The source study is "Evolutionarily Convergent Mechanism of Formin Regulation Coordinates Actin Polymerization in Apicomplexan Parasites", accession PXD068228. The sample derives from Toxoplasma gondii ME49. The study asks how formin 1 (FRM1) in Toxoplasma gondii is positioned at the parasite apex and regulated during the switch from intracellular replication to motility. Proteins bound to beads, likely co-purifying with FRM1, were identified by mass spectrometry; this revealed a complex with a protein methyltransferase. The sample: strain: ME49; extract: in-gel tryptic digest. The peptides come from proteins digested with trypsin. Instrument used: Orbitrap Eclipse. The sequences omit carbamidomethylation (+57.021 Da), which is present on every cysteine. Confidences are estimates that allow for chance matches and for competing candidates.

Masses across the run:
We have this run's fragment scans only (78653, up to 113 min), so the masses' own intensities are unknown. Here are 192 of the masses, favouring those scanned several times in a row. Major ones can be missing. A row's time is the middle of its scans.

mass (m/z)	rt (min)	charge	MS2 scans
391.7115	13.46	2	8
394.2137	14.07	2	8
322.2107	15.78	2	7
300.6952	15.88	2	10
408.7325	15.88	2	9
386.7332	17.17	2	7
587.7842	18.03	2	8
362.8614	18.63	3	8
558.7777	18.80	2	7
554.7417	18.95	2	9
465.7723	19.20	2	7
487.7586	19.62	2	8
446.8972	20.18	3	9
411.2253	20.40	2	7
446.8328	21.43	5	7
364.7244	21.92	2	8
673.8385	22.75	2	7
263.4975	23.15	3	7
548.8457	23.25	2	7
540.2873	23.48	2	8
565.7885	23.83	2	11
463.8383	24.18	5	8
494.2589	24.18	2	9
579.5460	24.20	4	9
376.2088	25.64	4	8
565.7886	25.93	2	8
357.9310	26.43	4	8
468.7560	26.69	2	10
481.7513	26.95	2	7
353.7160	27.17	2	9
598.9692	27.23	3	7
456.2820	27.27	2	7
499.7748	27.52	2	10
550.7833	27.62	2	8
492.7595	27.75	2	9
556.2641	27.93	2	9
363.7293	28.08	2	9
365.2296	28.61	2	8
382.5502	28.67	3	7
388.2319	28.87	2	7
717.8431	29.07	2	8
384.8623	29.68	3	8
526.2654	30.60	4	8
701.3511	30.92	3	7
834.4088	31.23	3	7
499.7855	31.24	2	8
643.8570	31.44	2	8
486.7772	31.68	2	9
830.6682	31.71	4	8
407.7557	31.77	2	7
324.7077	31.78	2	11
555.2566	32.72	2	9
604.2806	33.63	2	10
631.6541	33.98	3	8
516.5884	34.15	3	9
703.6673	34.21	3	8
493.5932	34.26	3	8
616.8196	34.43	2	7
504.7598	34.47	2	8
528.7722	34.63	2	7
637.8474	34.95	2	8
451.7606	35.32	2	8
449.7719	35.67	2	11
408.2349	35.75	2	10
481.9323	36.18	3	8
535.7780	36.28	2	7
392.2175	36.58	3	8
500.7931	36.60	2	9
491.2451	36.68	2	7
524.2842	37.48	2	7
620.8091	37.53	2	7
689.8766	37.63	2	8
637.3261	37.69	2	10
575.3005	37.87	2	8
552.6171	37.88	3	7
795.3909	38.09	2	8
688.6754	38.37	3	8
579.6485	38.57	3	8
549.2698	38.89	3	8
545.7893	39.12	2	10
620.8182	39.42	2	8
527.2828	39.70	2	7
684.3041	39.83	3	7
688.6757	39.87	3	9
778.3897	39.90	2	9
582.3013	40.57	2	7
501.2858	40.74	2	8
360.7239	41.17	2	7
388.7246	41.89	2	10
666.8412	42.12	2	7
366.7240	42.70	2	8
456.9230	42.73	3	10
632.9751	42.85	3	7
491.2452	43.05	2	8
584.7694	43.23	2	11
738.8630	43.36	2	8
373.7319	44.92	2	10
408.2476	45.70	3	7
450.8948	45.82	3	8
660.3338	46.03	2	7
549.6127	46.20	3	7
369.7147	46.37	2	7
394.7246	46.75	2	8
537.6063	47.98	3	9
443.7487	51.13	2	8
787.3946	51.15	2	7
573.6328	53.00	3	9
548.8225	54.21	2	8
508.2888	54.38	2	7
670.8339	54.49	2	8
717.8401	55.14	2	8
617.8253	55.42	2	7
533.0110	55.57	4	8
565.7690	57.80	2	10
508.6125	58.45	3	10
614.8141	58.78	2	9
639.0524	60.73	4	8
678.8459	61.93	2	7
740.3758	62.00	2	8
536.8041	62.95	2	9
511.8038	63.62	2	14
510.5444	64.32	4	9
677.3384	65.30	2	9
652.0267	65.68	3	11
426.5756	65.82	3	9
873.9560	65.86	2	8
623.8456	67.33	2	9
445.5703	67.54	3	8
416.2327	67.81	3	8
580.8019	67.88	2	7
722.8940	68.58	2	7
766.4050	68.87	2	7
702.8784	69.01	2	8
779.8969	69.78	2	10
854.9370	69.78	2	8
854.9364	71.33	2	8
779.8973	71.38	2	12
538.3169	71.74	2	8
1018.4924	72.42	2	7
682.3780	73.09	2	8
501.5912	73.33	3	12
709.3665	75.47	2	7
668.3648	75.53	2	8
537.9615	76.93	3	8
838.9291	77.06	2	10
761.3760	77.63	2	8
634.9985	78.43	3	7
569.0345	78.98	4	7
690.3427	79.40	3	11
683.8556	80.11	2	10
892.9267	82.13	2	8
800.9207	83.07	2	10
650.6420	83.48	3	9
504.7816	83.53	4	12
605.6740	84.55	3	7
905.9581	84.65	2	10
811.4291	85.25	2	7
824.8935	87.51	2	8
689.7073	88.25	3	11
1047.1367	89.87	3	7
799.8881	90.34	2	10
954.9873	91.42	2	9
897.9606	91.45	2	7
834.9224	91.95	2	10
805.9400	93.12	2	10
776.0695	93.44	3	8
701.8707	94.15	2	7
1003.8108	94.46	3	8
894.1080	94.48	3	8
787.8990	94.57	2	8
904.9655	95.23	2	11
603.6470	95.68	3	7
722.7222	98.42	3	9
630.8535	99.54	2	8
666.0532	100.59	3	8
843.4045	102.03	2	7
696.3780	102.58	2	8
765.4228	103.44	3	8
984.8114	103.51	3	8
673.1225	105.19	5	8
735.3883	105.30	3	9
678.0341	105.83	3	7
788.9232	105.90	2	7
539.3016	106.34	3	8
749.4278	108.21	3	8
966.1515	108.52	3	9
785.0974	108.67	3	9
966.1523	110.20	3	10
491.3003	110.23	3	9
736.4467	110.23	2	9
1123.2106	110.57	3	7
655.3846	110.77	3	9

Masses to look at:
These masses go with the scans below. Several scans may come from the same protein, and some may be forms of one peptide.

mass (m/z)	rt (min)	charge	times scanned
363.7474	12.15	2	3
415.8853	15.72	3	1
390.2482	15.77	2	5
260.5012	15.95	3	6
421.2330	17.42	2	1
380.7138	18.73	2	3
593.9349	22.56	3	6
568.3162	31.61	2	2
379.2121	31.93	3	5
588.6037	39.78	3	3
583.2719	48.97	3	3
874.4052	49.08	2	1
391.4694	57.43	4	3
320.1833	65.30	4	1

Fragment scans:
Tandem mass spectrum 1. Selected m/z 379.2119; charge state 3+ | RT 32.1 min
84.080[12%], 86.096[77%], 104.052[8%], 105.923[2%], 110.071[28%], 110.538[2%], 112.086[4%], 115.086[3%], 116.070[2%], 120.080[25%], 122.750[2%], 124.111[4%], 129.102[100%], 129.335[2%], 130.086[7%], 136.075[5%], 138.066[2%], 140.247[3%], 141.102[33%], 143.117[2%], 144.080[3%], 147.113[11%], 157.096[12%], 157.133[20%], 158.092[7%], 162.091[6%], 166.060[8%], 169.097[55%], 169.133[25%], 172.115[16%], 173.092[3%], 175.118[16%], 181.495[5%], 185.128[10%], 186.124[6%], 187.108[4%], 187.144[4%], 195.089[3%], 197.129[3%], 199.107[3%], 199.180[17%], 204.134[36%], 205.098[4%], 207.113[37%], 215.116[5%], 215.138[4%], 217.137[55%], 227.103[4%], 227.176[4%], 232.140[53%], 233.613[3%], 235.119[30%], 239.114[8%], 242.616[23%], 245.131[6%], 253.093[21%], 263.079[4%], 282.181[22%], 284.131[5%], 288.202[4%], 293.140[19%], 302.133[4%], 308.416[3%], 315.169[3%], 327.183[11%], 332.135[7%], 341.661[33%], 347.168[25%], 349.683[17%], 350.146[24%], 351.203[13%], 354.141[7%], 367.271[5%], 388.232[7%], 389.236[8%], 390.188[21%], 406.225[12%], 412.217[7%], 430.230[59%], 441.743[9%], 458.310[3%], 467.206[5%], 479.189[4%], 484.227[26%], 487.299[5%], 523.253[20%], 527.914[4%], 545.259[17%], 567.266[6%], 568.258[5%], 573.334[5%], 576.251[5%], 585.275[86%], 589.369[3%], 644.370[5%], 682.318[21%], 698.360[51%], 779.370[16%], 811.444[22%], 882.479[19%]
Interpretation: GVPALITHDGR 0.99
Assigned peaks: 175.118 = y1 | 232.140 = y2 | 347.168 = y3 | 484.227 = y4 | 242.616 = y4(2+) | 585.275 = y5 | 293.140 = y5(2+) | 698.360 = y6 | 349.683 = y6(2+) | 811.444 = y7 | 406.225 = y7(2+) | 882.479 = y8 | 441.743 = y8(2+) | 327.183 = y9(3+) | 157.096 = b2 | 158.092 = y1-NH3 | 215.116 = y2-NH3 | 233.613 = y4-H2O(2+) | 567.266 = y5-H2O | 129.102 = a2 | 141.102 = internal-PA-CO | 157.133 = internal-AL-CO | 169.097 = internal-PA | 169.133 = internal-VP-CO | 185.128 = internal-AL | 187.144 = internal-IT-CO | 197.129 = internal-VP | 199.180 = internal-LI-CO | 215.138 = internal-IT | 227.176 = internal-LI | 239.114 = internal-TH | 253.093 = internal-HD | 282.181 = internal-PAL | 354.141 = internal-THD | 86.096 = imm. L/I | 110.071 = imm. H | 112.086 = imm. R-NH3
Looks chimeric with: IMLPHDPEGK (3+, m/z 379.53): 147.113 = y1 | 204.134 = y2 | 245.131 = b2 | 430.230 = y4 | 545.259 = y5 | 682.318 = y6 | 779.370 = y7

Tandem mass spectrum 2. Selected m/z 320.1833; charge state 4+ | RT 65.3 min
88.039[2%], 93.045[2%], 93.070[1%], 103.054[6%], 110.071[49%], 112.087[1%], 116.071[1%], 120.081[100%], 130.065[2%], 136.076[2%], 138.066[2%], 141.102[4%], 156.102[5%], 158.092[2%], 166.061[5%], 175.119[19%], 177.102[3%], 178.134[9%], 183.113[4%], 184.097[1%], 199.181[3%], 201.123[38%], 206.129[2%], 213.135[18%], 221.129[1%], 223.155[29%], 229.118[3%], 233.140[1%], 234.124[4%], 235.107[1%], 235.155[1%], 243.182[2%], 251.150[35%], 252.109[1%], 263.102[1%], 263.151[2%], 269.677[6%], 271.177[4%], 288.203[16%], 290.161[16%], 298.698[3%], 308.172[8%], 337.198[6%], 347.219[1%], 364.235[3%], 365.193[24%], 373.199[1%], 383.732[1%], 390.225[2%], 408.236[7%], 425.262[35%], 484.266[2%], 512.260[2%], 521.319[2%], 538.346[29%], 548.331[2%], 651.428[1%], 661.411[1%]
Interpretation: HLGGFDIIHLR 0.99
Assigned peaks: 175.119 = y1 | 288.203 = y2 | 425.262 = y3 | 213.135 = y3(2+) | 538.346 = y4 | 269.677 = y4(2+) | 651.428 = y5 | 383.732 = y6(2+) | 251.150 = b2 | 308.172 = b3 | 365.193 = b4 | 512.260 = b5 | 158.092 = y1-NH3 | 271.177 = y2-NH3 | 408.236 = y3-NH3 | 521.319 = y4-NH3 | 233.140 = b2-H2O | 290.161 = b3-H2O | 223.155 = a2 | 337.198 = a4 | 484.266 = a5 | 201.123 = internal-DI-CO | 229.118 = internal-DI | 235.107 = internal-FD-CO | 263.102 = internal-FD | 364.235 = internal-IIH | 88.039 = imm. D | 110.071 = imm. H | 112.087 = imm. R-NH3 | 120.081 = imm. F

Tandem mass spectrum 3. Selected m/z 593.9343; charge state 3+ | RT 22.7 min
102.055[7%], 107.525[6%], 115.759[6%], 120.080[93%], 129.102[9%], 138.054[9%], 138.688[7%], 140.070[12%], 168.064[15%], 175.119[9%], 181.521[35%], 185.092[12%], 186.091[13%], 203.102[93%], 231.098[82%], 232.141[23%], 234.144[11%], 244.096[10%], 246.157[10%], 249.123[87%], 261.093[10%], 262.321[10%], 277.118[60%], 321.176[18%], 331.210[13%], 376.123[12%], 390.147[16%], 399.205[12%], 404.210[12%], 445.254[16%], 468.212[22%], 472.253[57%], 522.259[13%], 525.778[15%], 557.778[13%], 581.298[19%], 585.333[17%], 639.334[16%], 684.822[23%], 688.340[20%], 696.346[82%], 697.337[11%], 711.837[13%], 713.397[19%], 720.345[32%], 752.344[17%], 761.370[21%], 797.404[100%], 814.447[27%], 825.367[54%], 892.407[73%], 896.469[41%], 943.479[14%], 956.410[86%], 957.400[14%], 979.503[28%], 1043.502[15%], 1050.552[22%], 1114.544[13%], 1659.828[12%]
Interpretation: FEAGNM(ox)AM(ox)VTGGHNVGR 0.99
Assigned peaks: 175.119 = y1 | 232.141 = y2 | 331.210 = y3 | 445.254 = y4 | 639.334 = y6 | 797.404 = y8 | 399.205 = y8(2+) | 896.469 = y9 | 1043.502 = y10 | 522.259 = y10(2+) | 1114.544 = y11 | 557.778 = y11(2+) | 752.344 = y15(2+) | 277.118 = b2 | 979.503 = y10-CH4SO | 1050.552 = y11-CH4SO | 525.778 = y11-CH4SO(2+) | 720.345 = y15-CH4SO(2+) | 249.123 = a2 | 390.147 = internal-AGNM(ox) | 102.055 = imm. E | 120.080 = imm. F

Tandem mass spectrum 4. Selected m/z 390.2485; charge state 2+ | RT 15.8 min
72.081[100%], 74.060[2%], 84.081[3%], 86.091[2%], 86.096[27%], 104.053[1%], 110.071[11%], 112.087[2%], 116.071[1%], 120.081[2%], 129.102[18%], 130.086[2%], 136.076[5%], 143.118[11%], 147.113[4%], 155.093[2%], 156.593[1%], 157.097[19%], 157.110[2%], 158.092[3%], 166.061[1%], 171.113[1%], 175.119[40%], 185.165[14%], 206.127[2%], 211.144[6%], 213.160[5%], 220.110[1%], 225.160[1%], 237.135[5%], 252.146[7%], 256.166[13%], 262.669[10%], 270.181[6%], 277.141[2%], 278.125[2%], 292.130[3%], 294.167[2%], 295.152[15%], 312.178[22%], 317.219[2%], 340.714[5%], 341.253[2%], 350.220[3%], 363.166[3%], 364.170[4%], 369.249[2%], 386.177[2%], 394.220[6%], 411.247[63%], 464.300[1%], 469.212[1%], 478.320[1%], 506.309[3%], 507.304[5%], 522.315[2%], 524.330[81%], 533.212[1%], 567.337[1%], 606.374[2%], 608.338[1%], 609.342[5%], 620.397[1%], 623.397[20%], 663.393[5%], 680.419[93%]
Interpretation: VGVIVHR 0.99
Assigned peaks: 175.119 = y1 | 312.178 = y2 | 411.247 = y3 | 524.330 = y4 | 262.669 = y4(2+) | 623.397 = y5 | 680.419 = y6 | 340.714 = y6(2+) | 157.097 = b2 | 256.166 = b3 | 369.249 = b4 | 157.110 = y1-H2O | 158.092 = y1-NH3 | 294.167 = y2-H2O | 295.152 = y2-NH3 | 394.220 = y3-NH3 | 507.304 = y4-NH3 | 606.374 = y5-NH3 | 663.393 = y6-NH3 | 129.102 = a2 | 341.253 = a4 | 185.165 = internal-VI-CO | 213.160 = internal-VI | 237.135 = internal-VH | 270.181 = internal-GVI | 350.220 = internal-IVH | 72.081 = imm. V | 86.096 = imm. L/I | 110.071 = imm. H | 112.087 = imm. R-NH3

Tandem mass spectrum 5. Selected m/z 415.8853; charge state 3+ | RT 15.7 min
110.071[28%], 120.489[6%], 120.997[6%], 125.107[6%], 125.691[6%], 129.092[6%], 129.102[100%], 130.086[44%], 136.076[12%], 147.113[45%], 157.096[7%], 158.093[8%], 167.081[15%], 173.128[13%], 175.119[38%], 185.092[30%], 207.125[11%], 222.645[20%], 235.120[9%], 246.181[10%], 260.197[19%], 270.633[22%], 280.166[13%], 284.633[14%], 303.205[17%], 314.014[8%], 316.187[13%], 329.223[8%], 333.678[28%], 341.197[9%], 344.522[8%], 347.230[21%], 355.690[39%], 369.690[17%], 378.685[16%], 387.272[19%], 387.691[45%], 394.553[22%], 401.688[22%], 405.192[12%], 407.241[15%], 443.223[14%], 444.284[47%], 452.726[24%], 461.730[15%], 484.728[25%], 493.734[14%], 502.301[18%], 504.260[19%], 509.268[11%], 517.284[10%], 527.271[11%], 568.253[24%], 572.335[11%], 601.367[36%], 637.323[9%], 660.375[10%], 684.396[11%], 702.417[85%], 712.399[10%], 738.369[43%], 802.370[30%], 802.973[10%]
Interpretation: TM(ox)RYPHPSIK 0.99
Assigned peaks: 147.113 = y1 | 260.197 = y2 | 347.230 = y3 | 444.284 = y4 | 222.645 = y4(2+) | 405.192 = b3 | 568.253 = b4 | 284.633 = b4(2+) | 802.370 = b6 | 401.688 = b6(2+) | 493.734 = b8(2+) | 129.102 = y1-H2O | 130.086 = y1-NH3 | 329.223 = y3-H2O | 185.092 = b2-CH4SO | 341.197 = b3-CH4SO | 504.260 = b4-CH4SO | 738.369 = b6-CH4SO | 484.728 = b8-H2O(2+) | 394.553 = p-CH4SO(3+) | 110.071 = imm. H | 136.076 = imm. Y
Looks chimeric with: KTVDVLR (2+, m/z 415.76): 175.119 = y1 | 387.272 = y3 | 502.301 = y4 | 601.367 = y5 | 702.417 = y6

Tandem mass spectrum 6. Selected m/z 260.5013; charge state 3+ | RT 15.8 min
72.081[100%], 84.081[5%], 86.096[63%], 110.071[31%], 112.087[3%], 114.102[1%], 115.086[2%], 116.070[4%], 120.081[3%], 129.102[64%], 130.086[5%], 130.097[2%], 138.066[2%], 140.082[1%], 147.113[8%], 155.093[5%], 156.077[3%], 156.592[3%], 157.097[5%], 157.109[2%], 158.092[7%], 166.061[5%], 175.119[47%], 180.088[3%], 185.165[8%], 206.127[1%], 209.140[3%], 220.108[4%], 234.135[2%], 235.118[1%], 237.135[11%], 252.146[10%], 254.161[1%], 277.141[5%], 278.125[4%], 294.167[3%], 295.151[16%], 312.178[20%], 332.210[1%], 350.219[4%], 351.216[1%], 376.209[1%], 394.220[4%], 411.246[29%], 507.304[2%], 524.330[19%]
Same neutral mass as scan 4, at another charge and at about the same time. Shared peaks include scan 4's b2, y1, y2, y3 and y4.
Interpretation: VGVIVHR 0.99
Assigned peaks: 175.119 = y1 | 312.178 = y2 | 156.592 = y2(2+) | 411.246 = y3 | 206.127 = y3(2+) | 524.330 = y4 | 157.097 = b2 | 157.109 = y1-H2O | 158.092 = y1-NH3 | 294.167 = y2-H2O | 295.151 = y2-NH3 | 394.220 = y3-NH3 | 507.304 = y4-NH3 | 129.102 = a2 | 209.140 = internal-VH-CO | 237.135 = internal-VH | 350.219 = internal-IVH | 72.081 = imm. V | 86.096 = imm. L/I | 110.071 = imm. H | 112.087 = imm. R-NH3

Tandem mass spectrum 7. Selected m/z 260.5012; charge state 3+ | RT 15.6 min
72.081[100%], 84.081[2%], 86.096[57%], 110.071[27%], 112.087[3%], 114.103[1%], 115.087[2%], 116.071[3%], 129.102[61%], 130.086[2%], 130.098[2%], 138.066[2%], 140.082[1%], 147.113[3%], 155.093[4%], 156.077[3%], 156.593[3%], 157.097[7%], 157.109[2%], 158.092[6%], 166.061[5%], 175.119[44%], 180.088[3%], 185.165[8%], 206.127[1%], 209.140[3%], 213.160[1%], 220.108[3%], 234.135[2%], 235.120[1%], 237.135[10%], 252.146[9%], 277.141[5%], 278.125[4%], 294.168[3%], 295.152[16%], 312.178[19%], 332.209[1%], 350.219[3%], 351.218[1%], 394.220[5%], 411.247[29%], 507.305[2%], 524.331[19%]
Same precursor as scan 6 and at about the same time. The peaks in common include scan 6's b2, y1, y2, y2(2+), y3, y3(2+) and y4.
Interpretation: VGVIVHR 0.99
Assigned peaks: 175.119 = y1 | 312.178 = y2 | 156.593 = y2(2+) | 411.247 = y3 | 206.127 = y3(2+) | 524.331 = y4 | 157.097 = b2 | 157.109 = y1-H2O | 158.092 = y1-NH3 | 294.168 = y2-H2O | 295.152 = y2-NH3 | 394.220 = y3-NH3 | 507.305 = y4-NH3 | 129.102 = a2 | 185.165 = internal-VI-CO | 209.140 = internal-VH-CO | 213.160 = internal-VI | 237.135 = internal-VH | 350.219 = internal-IVH | 72.081 = imm. V | 86.096 = imm. L/I | 110.071 = imm. H | 112.087 = imm. R-NH3

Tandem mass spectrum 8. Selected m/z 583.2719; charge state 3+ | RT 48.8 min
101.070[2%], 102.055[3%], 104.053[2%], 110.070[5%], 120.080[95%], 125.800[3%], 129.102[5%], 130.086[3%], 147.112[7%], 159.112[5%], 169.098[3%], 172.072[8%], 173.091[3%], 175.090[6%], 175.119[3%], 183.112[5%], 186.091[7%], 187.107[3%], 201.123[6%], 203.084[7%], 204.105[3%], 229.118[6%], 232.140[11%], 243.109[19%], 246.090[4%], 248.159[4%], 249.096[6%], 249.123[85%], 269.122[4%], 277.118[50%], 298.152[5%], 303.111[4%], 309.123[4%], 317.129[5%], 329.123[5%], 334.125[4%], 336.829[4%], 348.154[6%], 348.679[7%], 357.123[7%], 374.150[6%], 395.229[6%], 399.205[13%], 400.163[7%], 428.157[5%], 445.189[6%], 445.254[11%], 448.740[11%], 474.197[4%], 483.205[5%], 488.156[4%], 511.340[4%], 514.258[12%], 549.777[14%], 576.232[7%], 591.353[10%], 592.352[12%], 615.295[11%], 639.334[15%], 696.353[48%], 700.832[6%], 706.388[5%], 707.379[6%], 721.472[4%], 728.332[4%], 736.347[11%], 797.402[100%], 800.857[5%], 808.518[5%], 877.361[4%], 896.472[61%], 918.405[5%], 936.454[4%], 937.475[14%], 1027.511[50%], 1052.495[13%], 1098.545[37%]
Relative to scan 3, this peptide measures about 31.99 Da lighter. Recurring here: that scan's b2, y1, y2, y4, y6, y8, y8(2+) and y9. Shifted by that mass, divided by the ion's charge: scan 3's y15(2+) to 736.347.
Interpretation: FEAGNMAMVTGGHNVGR 0.99
Assigned peaks: 175.119 = y1 | 232.140 = y2 | 445.254 = y4 | 639.334 = y6 | 696.353 = y7 | 348.679 = y7(2+) | 797.402 = y8 | 399.205 = y8(2+) | 896.472 = y9 | 448.740 = y9(2+) | 1027.511 = y10 | 514.258 = y10(2+) | 1098.545 = y11 | 549.777 = y11(2+) | 615.295 = y12(2+) | 700.832 = y14(2+) | 736.347 = y15(2+) | 277.118 = b2 | 348.154 = b3 | 249.123 = a2 | 172.072 = internal-GN | 175.090 = internal-MA-CO | 183.112 = internal-VT-H2O | 201.123 = internal-VT | 203.084 = internal-MA | 243.109 = internal-AGN | 246.090 = internal-NM | 303.111 = internal-GNM | 317.129 = internal-NMA | 334.125 = internal-MAM | 374.150 = internal-AGNM | 102.055 = imm. E | 104.053 = imm. M | 110.070 = imm. H | 120.080 = imm. F

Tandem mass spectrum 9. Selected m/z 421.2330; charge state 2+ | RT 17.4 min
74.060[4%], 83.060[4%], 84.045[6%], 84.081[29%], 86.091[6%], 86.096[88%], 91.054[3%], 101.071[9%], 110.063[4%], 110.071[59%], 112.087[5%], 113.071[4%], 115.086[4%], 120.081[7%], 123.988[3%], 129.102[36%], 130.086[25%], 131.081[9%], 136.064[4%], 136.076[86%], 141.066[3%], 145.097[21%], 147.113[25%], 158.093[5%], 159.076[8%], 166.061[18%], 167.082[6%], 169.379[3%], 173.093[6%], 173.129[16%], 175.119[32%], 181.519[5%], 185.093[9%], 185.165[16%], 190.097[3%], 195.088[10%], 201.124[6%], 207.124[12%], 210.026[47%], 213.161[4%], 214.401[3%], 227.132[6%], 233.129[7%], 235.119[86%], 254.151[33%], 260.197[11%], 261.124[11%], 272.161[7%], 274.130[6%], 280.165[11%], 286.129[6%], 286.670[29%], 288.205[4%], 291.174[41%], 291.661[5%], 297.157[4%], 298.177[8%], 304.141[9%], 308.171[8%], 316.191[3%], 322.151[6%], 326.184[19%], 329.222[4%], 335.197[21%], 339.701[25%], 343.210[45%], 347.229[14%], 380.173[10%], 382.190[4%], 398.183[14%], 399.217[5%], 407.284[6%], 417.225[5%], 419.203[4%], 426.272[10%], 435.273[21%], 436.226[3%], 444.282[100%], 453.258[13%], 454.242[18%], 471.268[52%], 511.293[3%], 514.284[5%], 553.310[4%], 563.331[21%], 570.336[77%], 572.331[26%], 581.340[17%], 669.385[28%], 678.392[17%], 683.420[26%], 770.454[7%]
Compared with scan 5, this peptide measures about 404.18 Da lighter. Recurring here: scan 5's y1, y2, y3 and y4. Shifted by that mass: scan 5's b6 to 398.183 (b3 here).
Interpretation: YPHPSIK 0.99
Assigned peaks: 147.113 = y1 | 260.197 = y2 | 347.229 = y3 | 444.282 = y4 | 581.340 = y5 | 291.174 = y5(2+) | 678.392 = y6 | 339.701 = y6(2+) | 261.124 = b2 | 398.183 = b3 | 129.102 = y1-H2O | 130.086 = y1-NH3 | 329.222 = y3-H2O | 426.272 = y4-H2O | 563.331 = y5-H2O | 380.173 = b3-H2O | 233.129 = a2 | 280.165 = internal-PSI-H2O | 298.177 = internal-PSI | 304.141 = internal-HPS-H2O | 322.151 = internal-HPS | 419.203 = internal-PHPS | 84.081 = imm. K-NH3 | 86.096 = imm. L/I | 110.071 = imm. H | 136.076 = imm. Y

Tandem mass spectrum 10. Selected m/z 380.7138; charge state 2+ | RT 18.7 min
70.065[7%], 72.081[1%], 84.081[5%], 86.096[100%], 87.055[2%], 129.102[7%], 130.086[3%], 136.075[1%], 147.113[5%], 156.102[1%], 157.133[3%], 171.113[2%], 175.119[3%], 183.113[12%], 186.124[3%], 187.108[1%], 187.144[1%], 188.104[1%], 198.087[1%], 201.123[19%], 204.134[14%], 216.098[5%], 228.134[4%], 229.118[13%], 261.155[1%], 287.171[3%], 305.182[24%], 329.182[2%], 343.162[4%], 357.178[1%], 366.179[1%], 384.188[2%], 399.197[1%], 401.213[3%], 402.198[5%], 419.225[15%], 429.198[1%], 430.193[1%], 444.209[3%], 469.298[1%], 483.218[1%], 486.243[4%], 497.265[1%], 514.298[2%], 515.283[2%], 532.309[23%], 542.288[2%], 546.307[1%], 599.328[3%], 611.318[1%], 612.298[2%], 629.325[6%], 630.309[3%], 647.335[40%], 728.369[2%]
Interpretation: LDLNTGK 0.99
Assigned peaks: 147.113 = y1 | 204.134 = y2 | 305.182 = y3 | 419.225 = y4 | 532.309 = y5 | 647.335 = y6 | 229.118 = b2 | 129.102 = y1-H2O | 130.086 = y1-NH3 | 186.124 = y2-H2O | 187.108 = y2-NH3 | 287.171 = y3-H2O | 401.213 = y4-H2O | 402.198 = y4-NH3 | 514.298 = y5-H2O | 515.283 = y5-NH3 | 629.325 = y6-H2O | 630.309 = y6-NH3 | 201.123 = a2 | 188.104 = internal-NT-CO | 198.087 = internal-NT-H2O | 216.098 = internal-NT | 228.134 = internal-LN | 329.182 = internal-LNT | 343.162 = internal-DLN | 444.209 = internal-DLNT | 84.081 = imm. K-NH3 | 86.096 = imm. L/I | 87.055 = imm. N

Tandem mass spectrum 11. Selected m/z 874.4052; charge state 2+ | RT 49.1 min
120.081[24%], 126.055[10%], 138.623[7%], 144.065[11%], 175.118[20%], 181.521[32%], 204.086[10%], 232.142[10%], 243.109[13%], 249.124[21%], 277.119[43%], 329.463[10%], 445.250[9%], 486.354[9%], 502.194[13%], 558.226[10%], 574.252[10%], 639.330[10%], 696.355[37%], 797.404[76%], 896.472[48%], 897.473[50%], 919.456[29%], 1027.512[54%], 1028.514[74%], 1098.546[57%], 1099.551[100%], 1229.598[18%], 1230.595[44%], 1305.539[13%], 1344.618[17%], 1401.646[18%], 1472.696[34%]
The same neutral mass as scan 8, at another charge and at about the same time. Shared peaks include scan 8's y2, y4, y6, y7, y8, y9, y10 and y11.
Interpretation: FEAGNMAMVTGGHNVGR 0.99
Assigned peaks: 175.118 = y1 | 232.142 = y2 | 445.250 = y4 | 639.330 = y6 | 696.355 = y7 | 797.404 = y8 | 896.472 = y9 | 1027.512 = y10 | 1098.546 = y11 | 1229.598 = y12 | 277.119 = b2 | 502.194 = b5-NH3 | 249.124 = a2 | 243.109 = internal-AGN | 120.081 = imm. F | 897.473 = y9 iso1

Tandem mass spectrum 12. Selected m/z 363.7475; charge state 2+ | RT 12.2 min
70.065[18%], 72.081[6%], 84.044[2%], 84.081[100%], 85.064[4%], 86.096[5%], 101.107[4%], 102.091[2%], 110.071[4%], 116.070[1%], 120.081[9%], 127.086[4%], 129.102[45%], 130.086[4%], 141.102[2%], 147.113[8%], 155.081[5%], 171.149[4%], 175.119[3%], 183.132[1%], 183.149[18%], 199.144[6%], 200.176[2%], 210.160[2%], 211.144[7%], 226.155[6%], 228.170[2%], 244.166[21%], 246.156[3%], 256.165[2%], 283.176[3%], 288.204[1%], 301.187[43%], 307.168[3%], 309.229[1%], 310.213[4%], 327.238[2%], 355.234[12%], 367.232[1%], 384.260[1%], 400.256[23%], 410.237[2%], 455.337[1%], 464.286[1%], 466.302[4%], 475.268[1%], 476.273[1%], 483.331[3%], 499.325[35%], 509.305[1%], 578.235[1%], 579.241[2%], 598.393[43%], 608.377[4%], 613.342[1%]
Interpretation: KVVVGPK 0.99
Assigned peaks: 147.113 = y1 | 244.166 = y2 | 301.187 = y3 | 400.256 = y4 | 499.325 = y5 | 598.393 = y6 | 228.170 = b2 | 327.238 = b3 | 483.331 = b5 | 129.102 = y1-H2O | 130.086 = y1-NH3 | 226.155 = y2-H2O | 283.176 = y3-H2O | 210.160 = b2-H2O | 211.144 = b2-NH3 | 309.229 = b3-H2O | 310.213 = b3-NH3 | 466.302 = b5-NH3 | 101.107 = a1 | 200.176 = a2 | 455.337 = a5 | 355.234 = p-NH3(2+) | 127.086 = internal-GP-CO | 155.081 = internal-GP | 171.149 = internal-VV-CO | 199.144 = internal-VV | 256.165 = internal-VVG | 70.065 = imm. P | 72.081 = imm. V | 84.081 = imm. K-NH3

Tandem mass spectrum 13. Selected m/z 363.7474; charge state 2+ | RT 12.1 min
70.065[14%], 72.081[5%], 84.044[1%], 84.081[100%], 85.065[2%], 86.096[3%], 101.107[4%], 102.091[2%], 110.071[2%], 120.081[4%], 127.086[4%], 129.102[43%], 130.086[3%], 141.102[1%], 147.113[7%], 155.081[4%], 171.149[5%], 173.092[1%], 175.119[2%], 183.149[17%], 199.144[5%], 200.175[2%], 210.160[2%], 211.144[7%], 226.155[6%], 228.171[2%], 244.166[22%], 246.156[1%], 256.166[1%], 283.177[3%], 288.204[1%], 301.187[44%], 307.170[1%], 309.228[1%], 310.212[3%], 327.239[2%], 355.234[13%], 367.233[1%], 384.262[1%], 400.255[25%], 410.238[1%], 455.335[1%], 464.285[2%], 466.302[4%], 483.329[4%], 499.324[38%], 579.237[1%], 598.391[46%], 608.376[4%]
Same precursor as scan 12 and at about the same time. Shared peaks include that scan's b3, b5, y1, y2, y3, y4, y5 and y6.
Interpretation: KVVVGPK 0.99
Assigned peaks: 147.113 = y1 | 244.166 = y2 | 301.187 = y3 | 400.255 = y4 | 499.324 = y5 | 598.391 = y6 | 228.171 = b2 | 327.239 = b3 | 483.329 = b5 | 129.102 = y1-H2O | 130.086 = y1-NH3 | 226.155 = y2-H2O | 283.177 = y3-H2O | 210.160 = b2-H2O | 211.144 = b2-NH3 | 309.228 = b3-H2O | 310.212 = b3-NH3 | 466.302 = b5-NH3 | 101.107 = a1 | 200.175 = a2 | 455.335 = a5 | 355.234 = p-NH3(2+) | 127.086 = internal-GP-CO | 155.081 = internal-GP | 171.149 = internal-VV-CO | 199.144 = internal-VV | 256.166 = internal-VVG | 70.065 = imm. P | 72.081 = imm. V | 84.081 = imm. K-NH3

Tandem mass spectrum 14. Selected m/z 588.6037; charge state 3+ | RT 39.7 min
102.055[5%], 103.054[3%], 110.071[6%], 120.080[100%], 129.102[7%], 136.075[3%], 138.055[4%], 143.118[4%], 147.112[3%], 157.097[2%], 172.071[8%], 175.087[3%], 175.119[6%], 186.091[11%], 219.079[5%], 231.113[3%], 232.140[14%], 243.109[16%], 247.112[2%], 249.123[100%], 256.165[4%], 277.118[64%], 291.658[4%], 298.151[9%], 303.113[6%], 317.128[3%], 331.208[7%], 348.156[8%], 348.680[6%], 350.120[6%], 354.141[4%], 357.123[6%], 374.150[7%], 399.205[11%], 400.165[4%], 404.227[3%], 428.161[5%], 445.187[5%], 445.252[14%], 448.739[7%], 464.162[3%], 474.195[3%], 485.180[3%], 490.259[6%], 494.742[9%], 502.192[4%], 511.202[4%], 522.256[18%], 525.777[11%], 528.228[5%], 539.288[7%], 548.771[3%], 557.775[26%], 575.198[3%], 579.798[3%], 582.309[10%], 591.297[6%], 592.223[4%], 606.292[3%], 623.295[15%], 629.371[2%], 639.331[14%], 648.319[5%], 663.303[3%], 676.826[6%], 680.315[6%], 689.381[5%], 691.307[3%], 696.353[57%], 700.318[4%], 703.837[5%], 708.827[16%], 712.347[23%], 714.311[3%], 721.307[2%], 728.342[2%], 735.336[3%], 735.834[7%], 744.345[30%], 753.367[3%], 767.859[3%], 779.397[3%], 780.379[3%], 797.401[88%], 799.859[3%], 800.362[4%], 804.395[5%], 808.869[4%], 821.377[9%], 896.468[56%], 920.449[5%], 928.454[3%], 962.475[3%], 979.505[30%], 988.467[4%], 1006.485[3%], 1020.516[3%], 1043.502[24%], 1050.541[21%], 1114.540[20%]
Compared with scan 3, the neutral mass is about 15.99 Da lighter. Shared peaks include scan 3's y6, y8, y8(2+), y9, y10, y10(2+), y11 and y11(2+). Moved by the same mass, divided by the ion's charge: that scan's y15(2+) to 744.345.
Interpretation: FEAGNMAM(ox)VTGGHNVGR 0.99
Assigned peaks: 175.119 = y1 | 232.140 = y2 | 331.208 = y3 | 445.252 = y4 | 582.309 = y5 | 291.658 = y5(2+) | 639.331 = y6 | 696.353 = y7 | 348.680 = y7(2+) | 797.401 = y8 | 399.205 = y8(2+) | 896.468 = y9 | 448.739 = y9(2+) | 1043.502 = y10 | 522.256 = y10(2+) | 1114.540 = y11 | 557.775 = y11(2+) | 623.295 = y12(2+) | 680.315 = y13(2+) | 708.827 = y14(2+) | 744.345 = y15(2+) | 808.869 = y16(2+) | 277.118 = b2 | 348.156 = b3 | 779.397 = y8-H2O | 780.379 = y8-NH3 | 979.505 = y10-CH4SO | 490.259 = y10-CH4SO(2+) | 1050.541 = y11-CH4SO | 525.777 = y11-CH4SO(2+) | 548.771 = y11-H2O(2+) | 591.297 = y12-CH4SO(2+) | 648.319 = y13-CH4SO(2+) | 676.826 = y14-CH4SO(2+) | 700.318 = y14-NH3(2+) | 712.347 = y15-CH4SO(2+) | 735.336 = y15-H2O(2+) | 735.834 = y15-NH3(2+) | 799.859 = y16-H2O(2+) | 502.192 = b5-NH3 | 249.123 = a2 | 172.071 = internal-GN | 219.079 = internal-AM(ox) | 243.109 = internal-AGN | 247.112 = internal-M(ox)V | 303.113 = internal-GNM | 317.128 = internal-NMA | 350.120 = internal-MAM(ox) | 374.150 = internal-AGNM | 464.162 = internal-NMAM(ox) | 102.055 = imm. E | 110.071 = imm. H | 120.080 = imm. F | 800.362 = y16-H2O(2+) iso1
Looks chimeric with: GVVVNTWEGSK (2+, m/z 588.30): 147.112 = y1 | 157.097 = b2 | 256.165 = b3 | 606.292 = y5 | 821.377 = y7 | 920.449 = y8

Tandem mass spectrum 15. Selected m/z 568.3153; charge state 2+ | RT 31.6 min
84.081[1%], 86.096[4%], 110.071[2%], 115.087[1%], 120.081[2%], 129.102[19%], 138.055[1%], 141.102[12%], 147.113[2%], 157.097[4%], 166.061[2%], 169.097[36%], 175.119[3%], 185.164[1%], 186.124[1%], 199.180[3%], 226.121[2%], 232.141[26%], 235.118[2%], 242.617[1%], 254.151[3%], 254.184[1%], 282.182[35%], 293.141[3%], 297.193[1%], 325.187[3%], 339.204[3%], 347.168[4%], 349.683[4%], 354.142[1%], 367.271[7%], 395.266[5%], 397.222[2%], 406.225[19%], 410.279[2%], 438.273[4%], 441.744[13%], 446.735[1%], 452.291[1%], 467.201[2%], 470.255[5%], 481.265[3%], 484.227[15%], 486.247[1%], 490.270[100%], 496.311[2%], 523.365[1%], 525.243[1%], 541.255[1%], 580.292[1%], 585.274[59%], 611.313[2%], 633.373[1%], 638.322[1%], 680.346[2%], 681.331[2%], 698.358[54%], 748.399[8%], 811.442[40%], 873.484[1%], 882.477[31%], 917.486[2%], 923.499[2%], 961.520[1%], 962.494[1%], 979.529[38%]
Same neutral mass as scan 1, in a different charge state. Shared peaks include scan 1's y5, y5(2+), y6, y6(2+), y7, y7(2+), y8 and y8(2+).
Interpretation: GVPALITHDGR 0.99
Assigned peaks: 175.119 = y1 | 232.141 = y2 | 347.168 = y3 | 484.227 = y4 | 585.274 = y5 | 293.141 = y5(2+) | 698.358 = y6 | 349.683 = y6(2+) | 811.442 = y7 | 406.225 = y7(2+) | 882.477 = y8 | 441.744 = y8(2+) | 979.529 = y9 | 490.270 = y9(2+) | 157.097 = b2 | 254.151 = b3 | 325.187 = b4 | 438.273 = b5 | 961.520 = b10 | 467.201 = y4-NH3 | 680.346 = y6-H2O | 681.331 = y6-NH3 | 397.222 = y7-H2O(2+) | 129.102 = a2 | 297.193 = a4 | 410.279 = a5 | 141.102 = internal-PA-CO | 169.097 = internal-PA | 282.182 = internal-PAL | 354.142 = internal-THD | 395.266 = internal-PALI | 496.311 = internal-PALIT | 633.373 = internal-PALITH | 86.096 = imm. L/I | 110.071 = imm. H

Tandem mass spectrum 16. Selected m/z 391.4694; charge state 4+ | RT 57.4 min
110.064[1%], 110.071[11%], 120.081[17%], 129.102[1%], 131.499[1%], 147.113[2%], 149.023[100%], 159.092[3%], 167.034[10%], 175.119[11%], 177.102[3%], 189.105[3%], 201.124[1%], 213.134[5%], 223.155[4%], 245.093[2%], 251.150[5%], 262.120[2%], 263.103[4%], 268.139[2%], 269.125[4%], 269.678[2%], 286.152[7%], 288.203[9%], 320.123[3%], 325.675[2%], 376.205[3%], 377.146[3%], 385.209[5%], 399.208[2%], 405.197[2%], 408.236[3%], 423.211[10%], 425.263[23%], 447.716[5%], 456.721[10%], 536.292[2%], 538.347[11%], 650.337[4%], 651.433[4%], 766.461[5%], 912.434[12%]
Relative to scan 2, the neutral mass is about 285.14 Da heavier. Recurring here: that scan's y1, y2, y3, y3(2+), y4, y4(2+) and y5. Shifted by that mass: that scan's b2 to 536.292 (b4 here), b4 to 650.337 (b6 here).
Interpretation: ERHLGGFDIIHLR 0.99
Assigned peaks: 175.119 = y1 | 288.203 = y2 | 425.263 = y3 | 213.134 = y3(2+) | 538.347 = y4 | 269.678 = y4(2+) | 651.433 = y5 | 766.461 = y6 | 286.152 = b2 | 423.211 = b3 | 536.292 = b4 | 650.337 = b6 | 325.675 = b6(2+) | 399.208 = b7(2+) | 912.434 = b8 | 456.721 = b8(2+) | 408.236 = y3-NH3 | 268.139 = b2-H2O | 269.125 = b2-NH3 | 405.197 = b3-H2O | 447.716 = b8-H2O(2+) | 223.155 = internal-HL-CO | 251.150 = internal-HL | 262.120 = internal-GGF | 263.103 = internal-FD | 320.123 = internal-GFD | 377.146 = internal-GGFD | 110.071 = imm. H | 120.081 = imm. F

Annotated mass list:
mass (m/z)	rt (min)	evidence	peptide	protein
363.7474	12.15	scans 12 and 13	KVVVGPK	RPS4
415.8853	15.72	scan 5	TM(ox)RYPHPSIK	RPS4
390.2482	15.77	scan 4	VGVIVHR	RPS4
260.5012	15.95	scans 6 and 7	VGVIVHR	RPS4
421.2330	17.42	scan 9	YPHPSIK	RPS4
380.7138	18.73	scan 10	LDLNTGK	RPS4
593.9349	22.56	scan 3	FEAGNM(ox)AM(ox)VTGGHNVGR	RPS4
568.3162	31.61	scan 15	GVPALITHDGR	RPS4
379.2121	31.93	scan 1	GVPALITHDGR	RPS4
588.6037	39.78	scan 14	FEAGNMAM(ox)VTGGHNVGR	RPS4
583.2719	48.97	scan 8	FEAGNMAMVTGGHNVGR	RPS4
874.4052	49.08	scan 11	FEAGNMAMVTGGHNVGR	RPS4
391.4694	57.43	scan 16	ERHLGGFDIIHLR	RPS4
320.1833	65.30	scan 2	HLGGFDIIHLR	RPS4

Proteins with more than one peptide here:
- Scans 1, 2, 3, 4, 5, 6, 7, 8, 9, 10, 11, 12, 13, 14, 15 and 16: 9 peptides of Ribosomal protein RPS4 (RPS4, A0A125YYJ1). These scans cover residues 177-204, 211-217 and 224-260 of its 312 residues.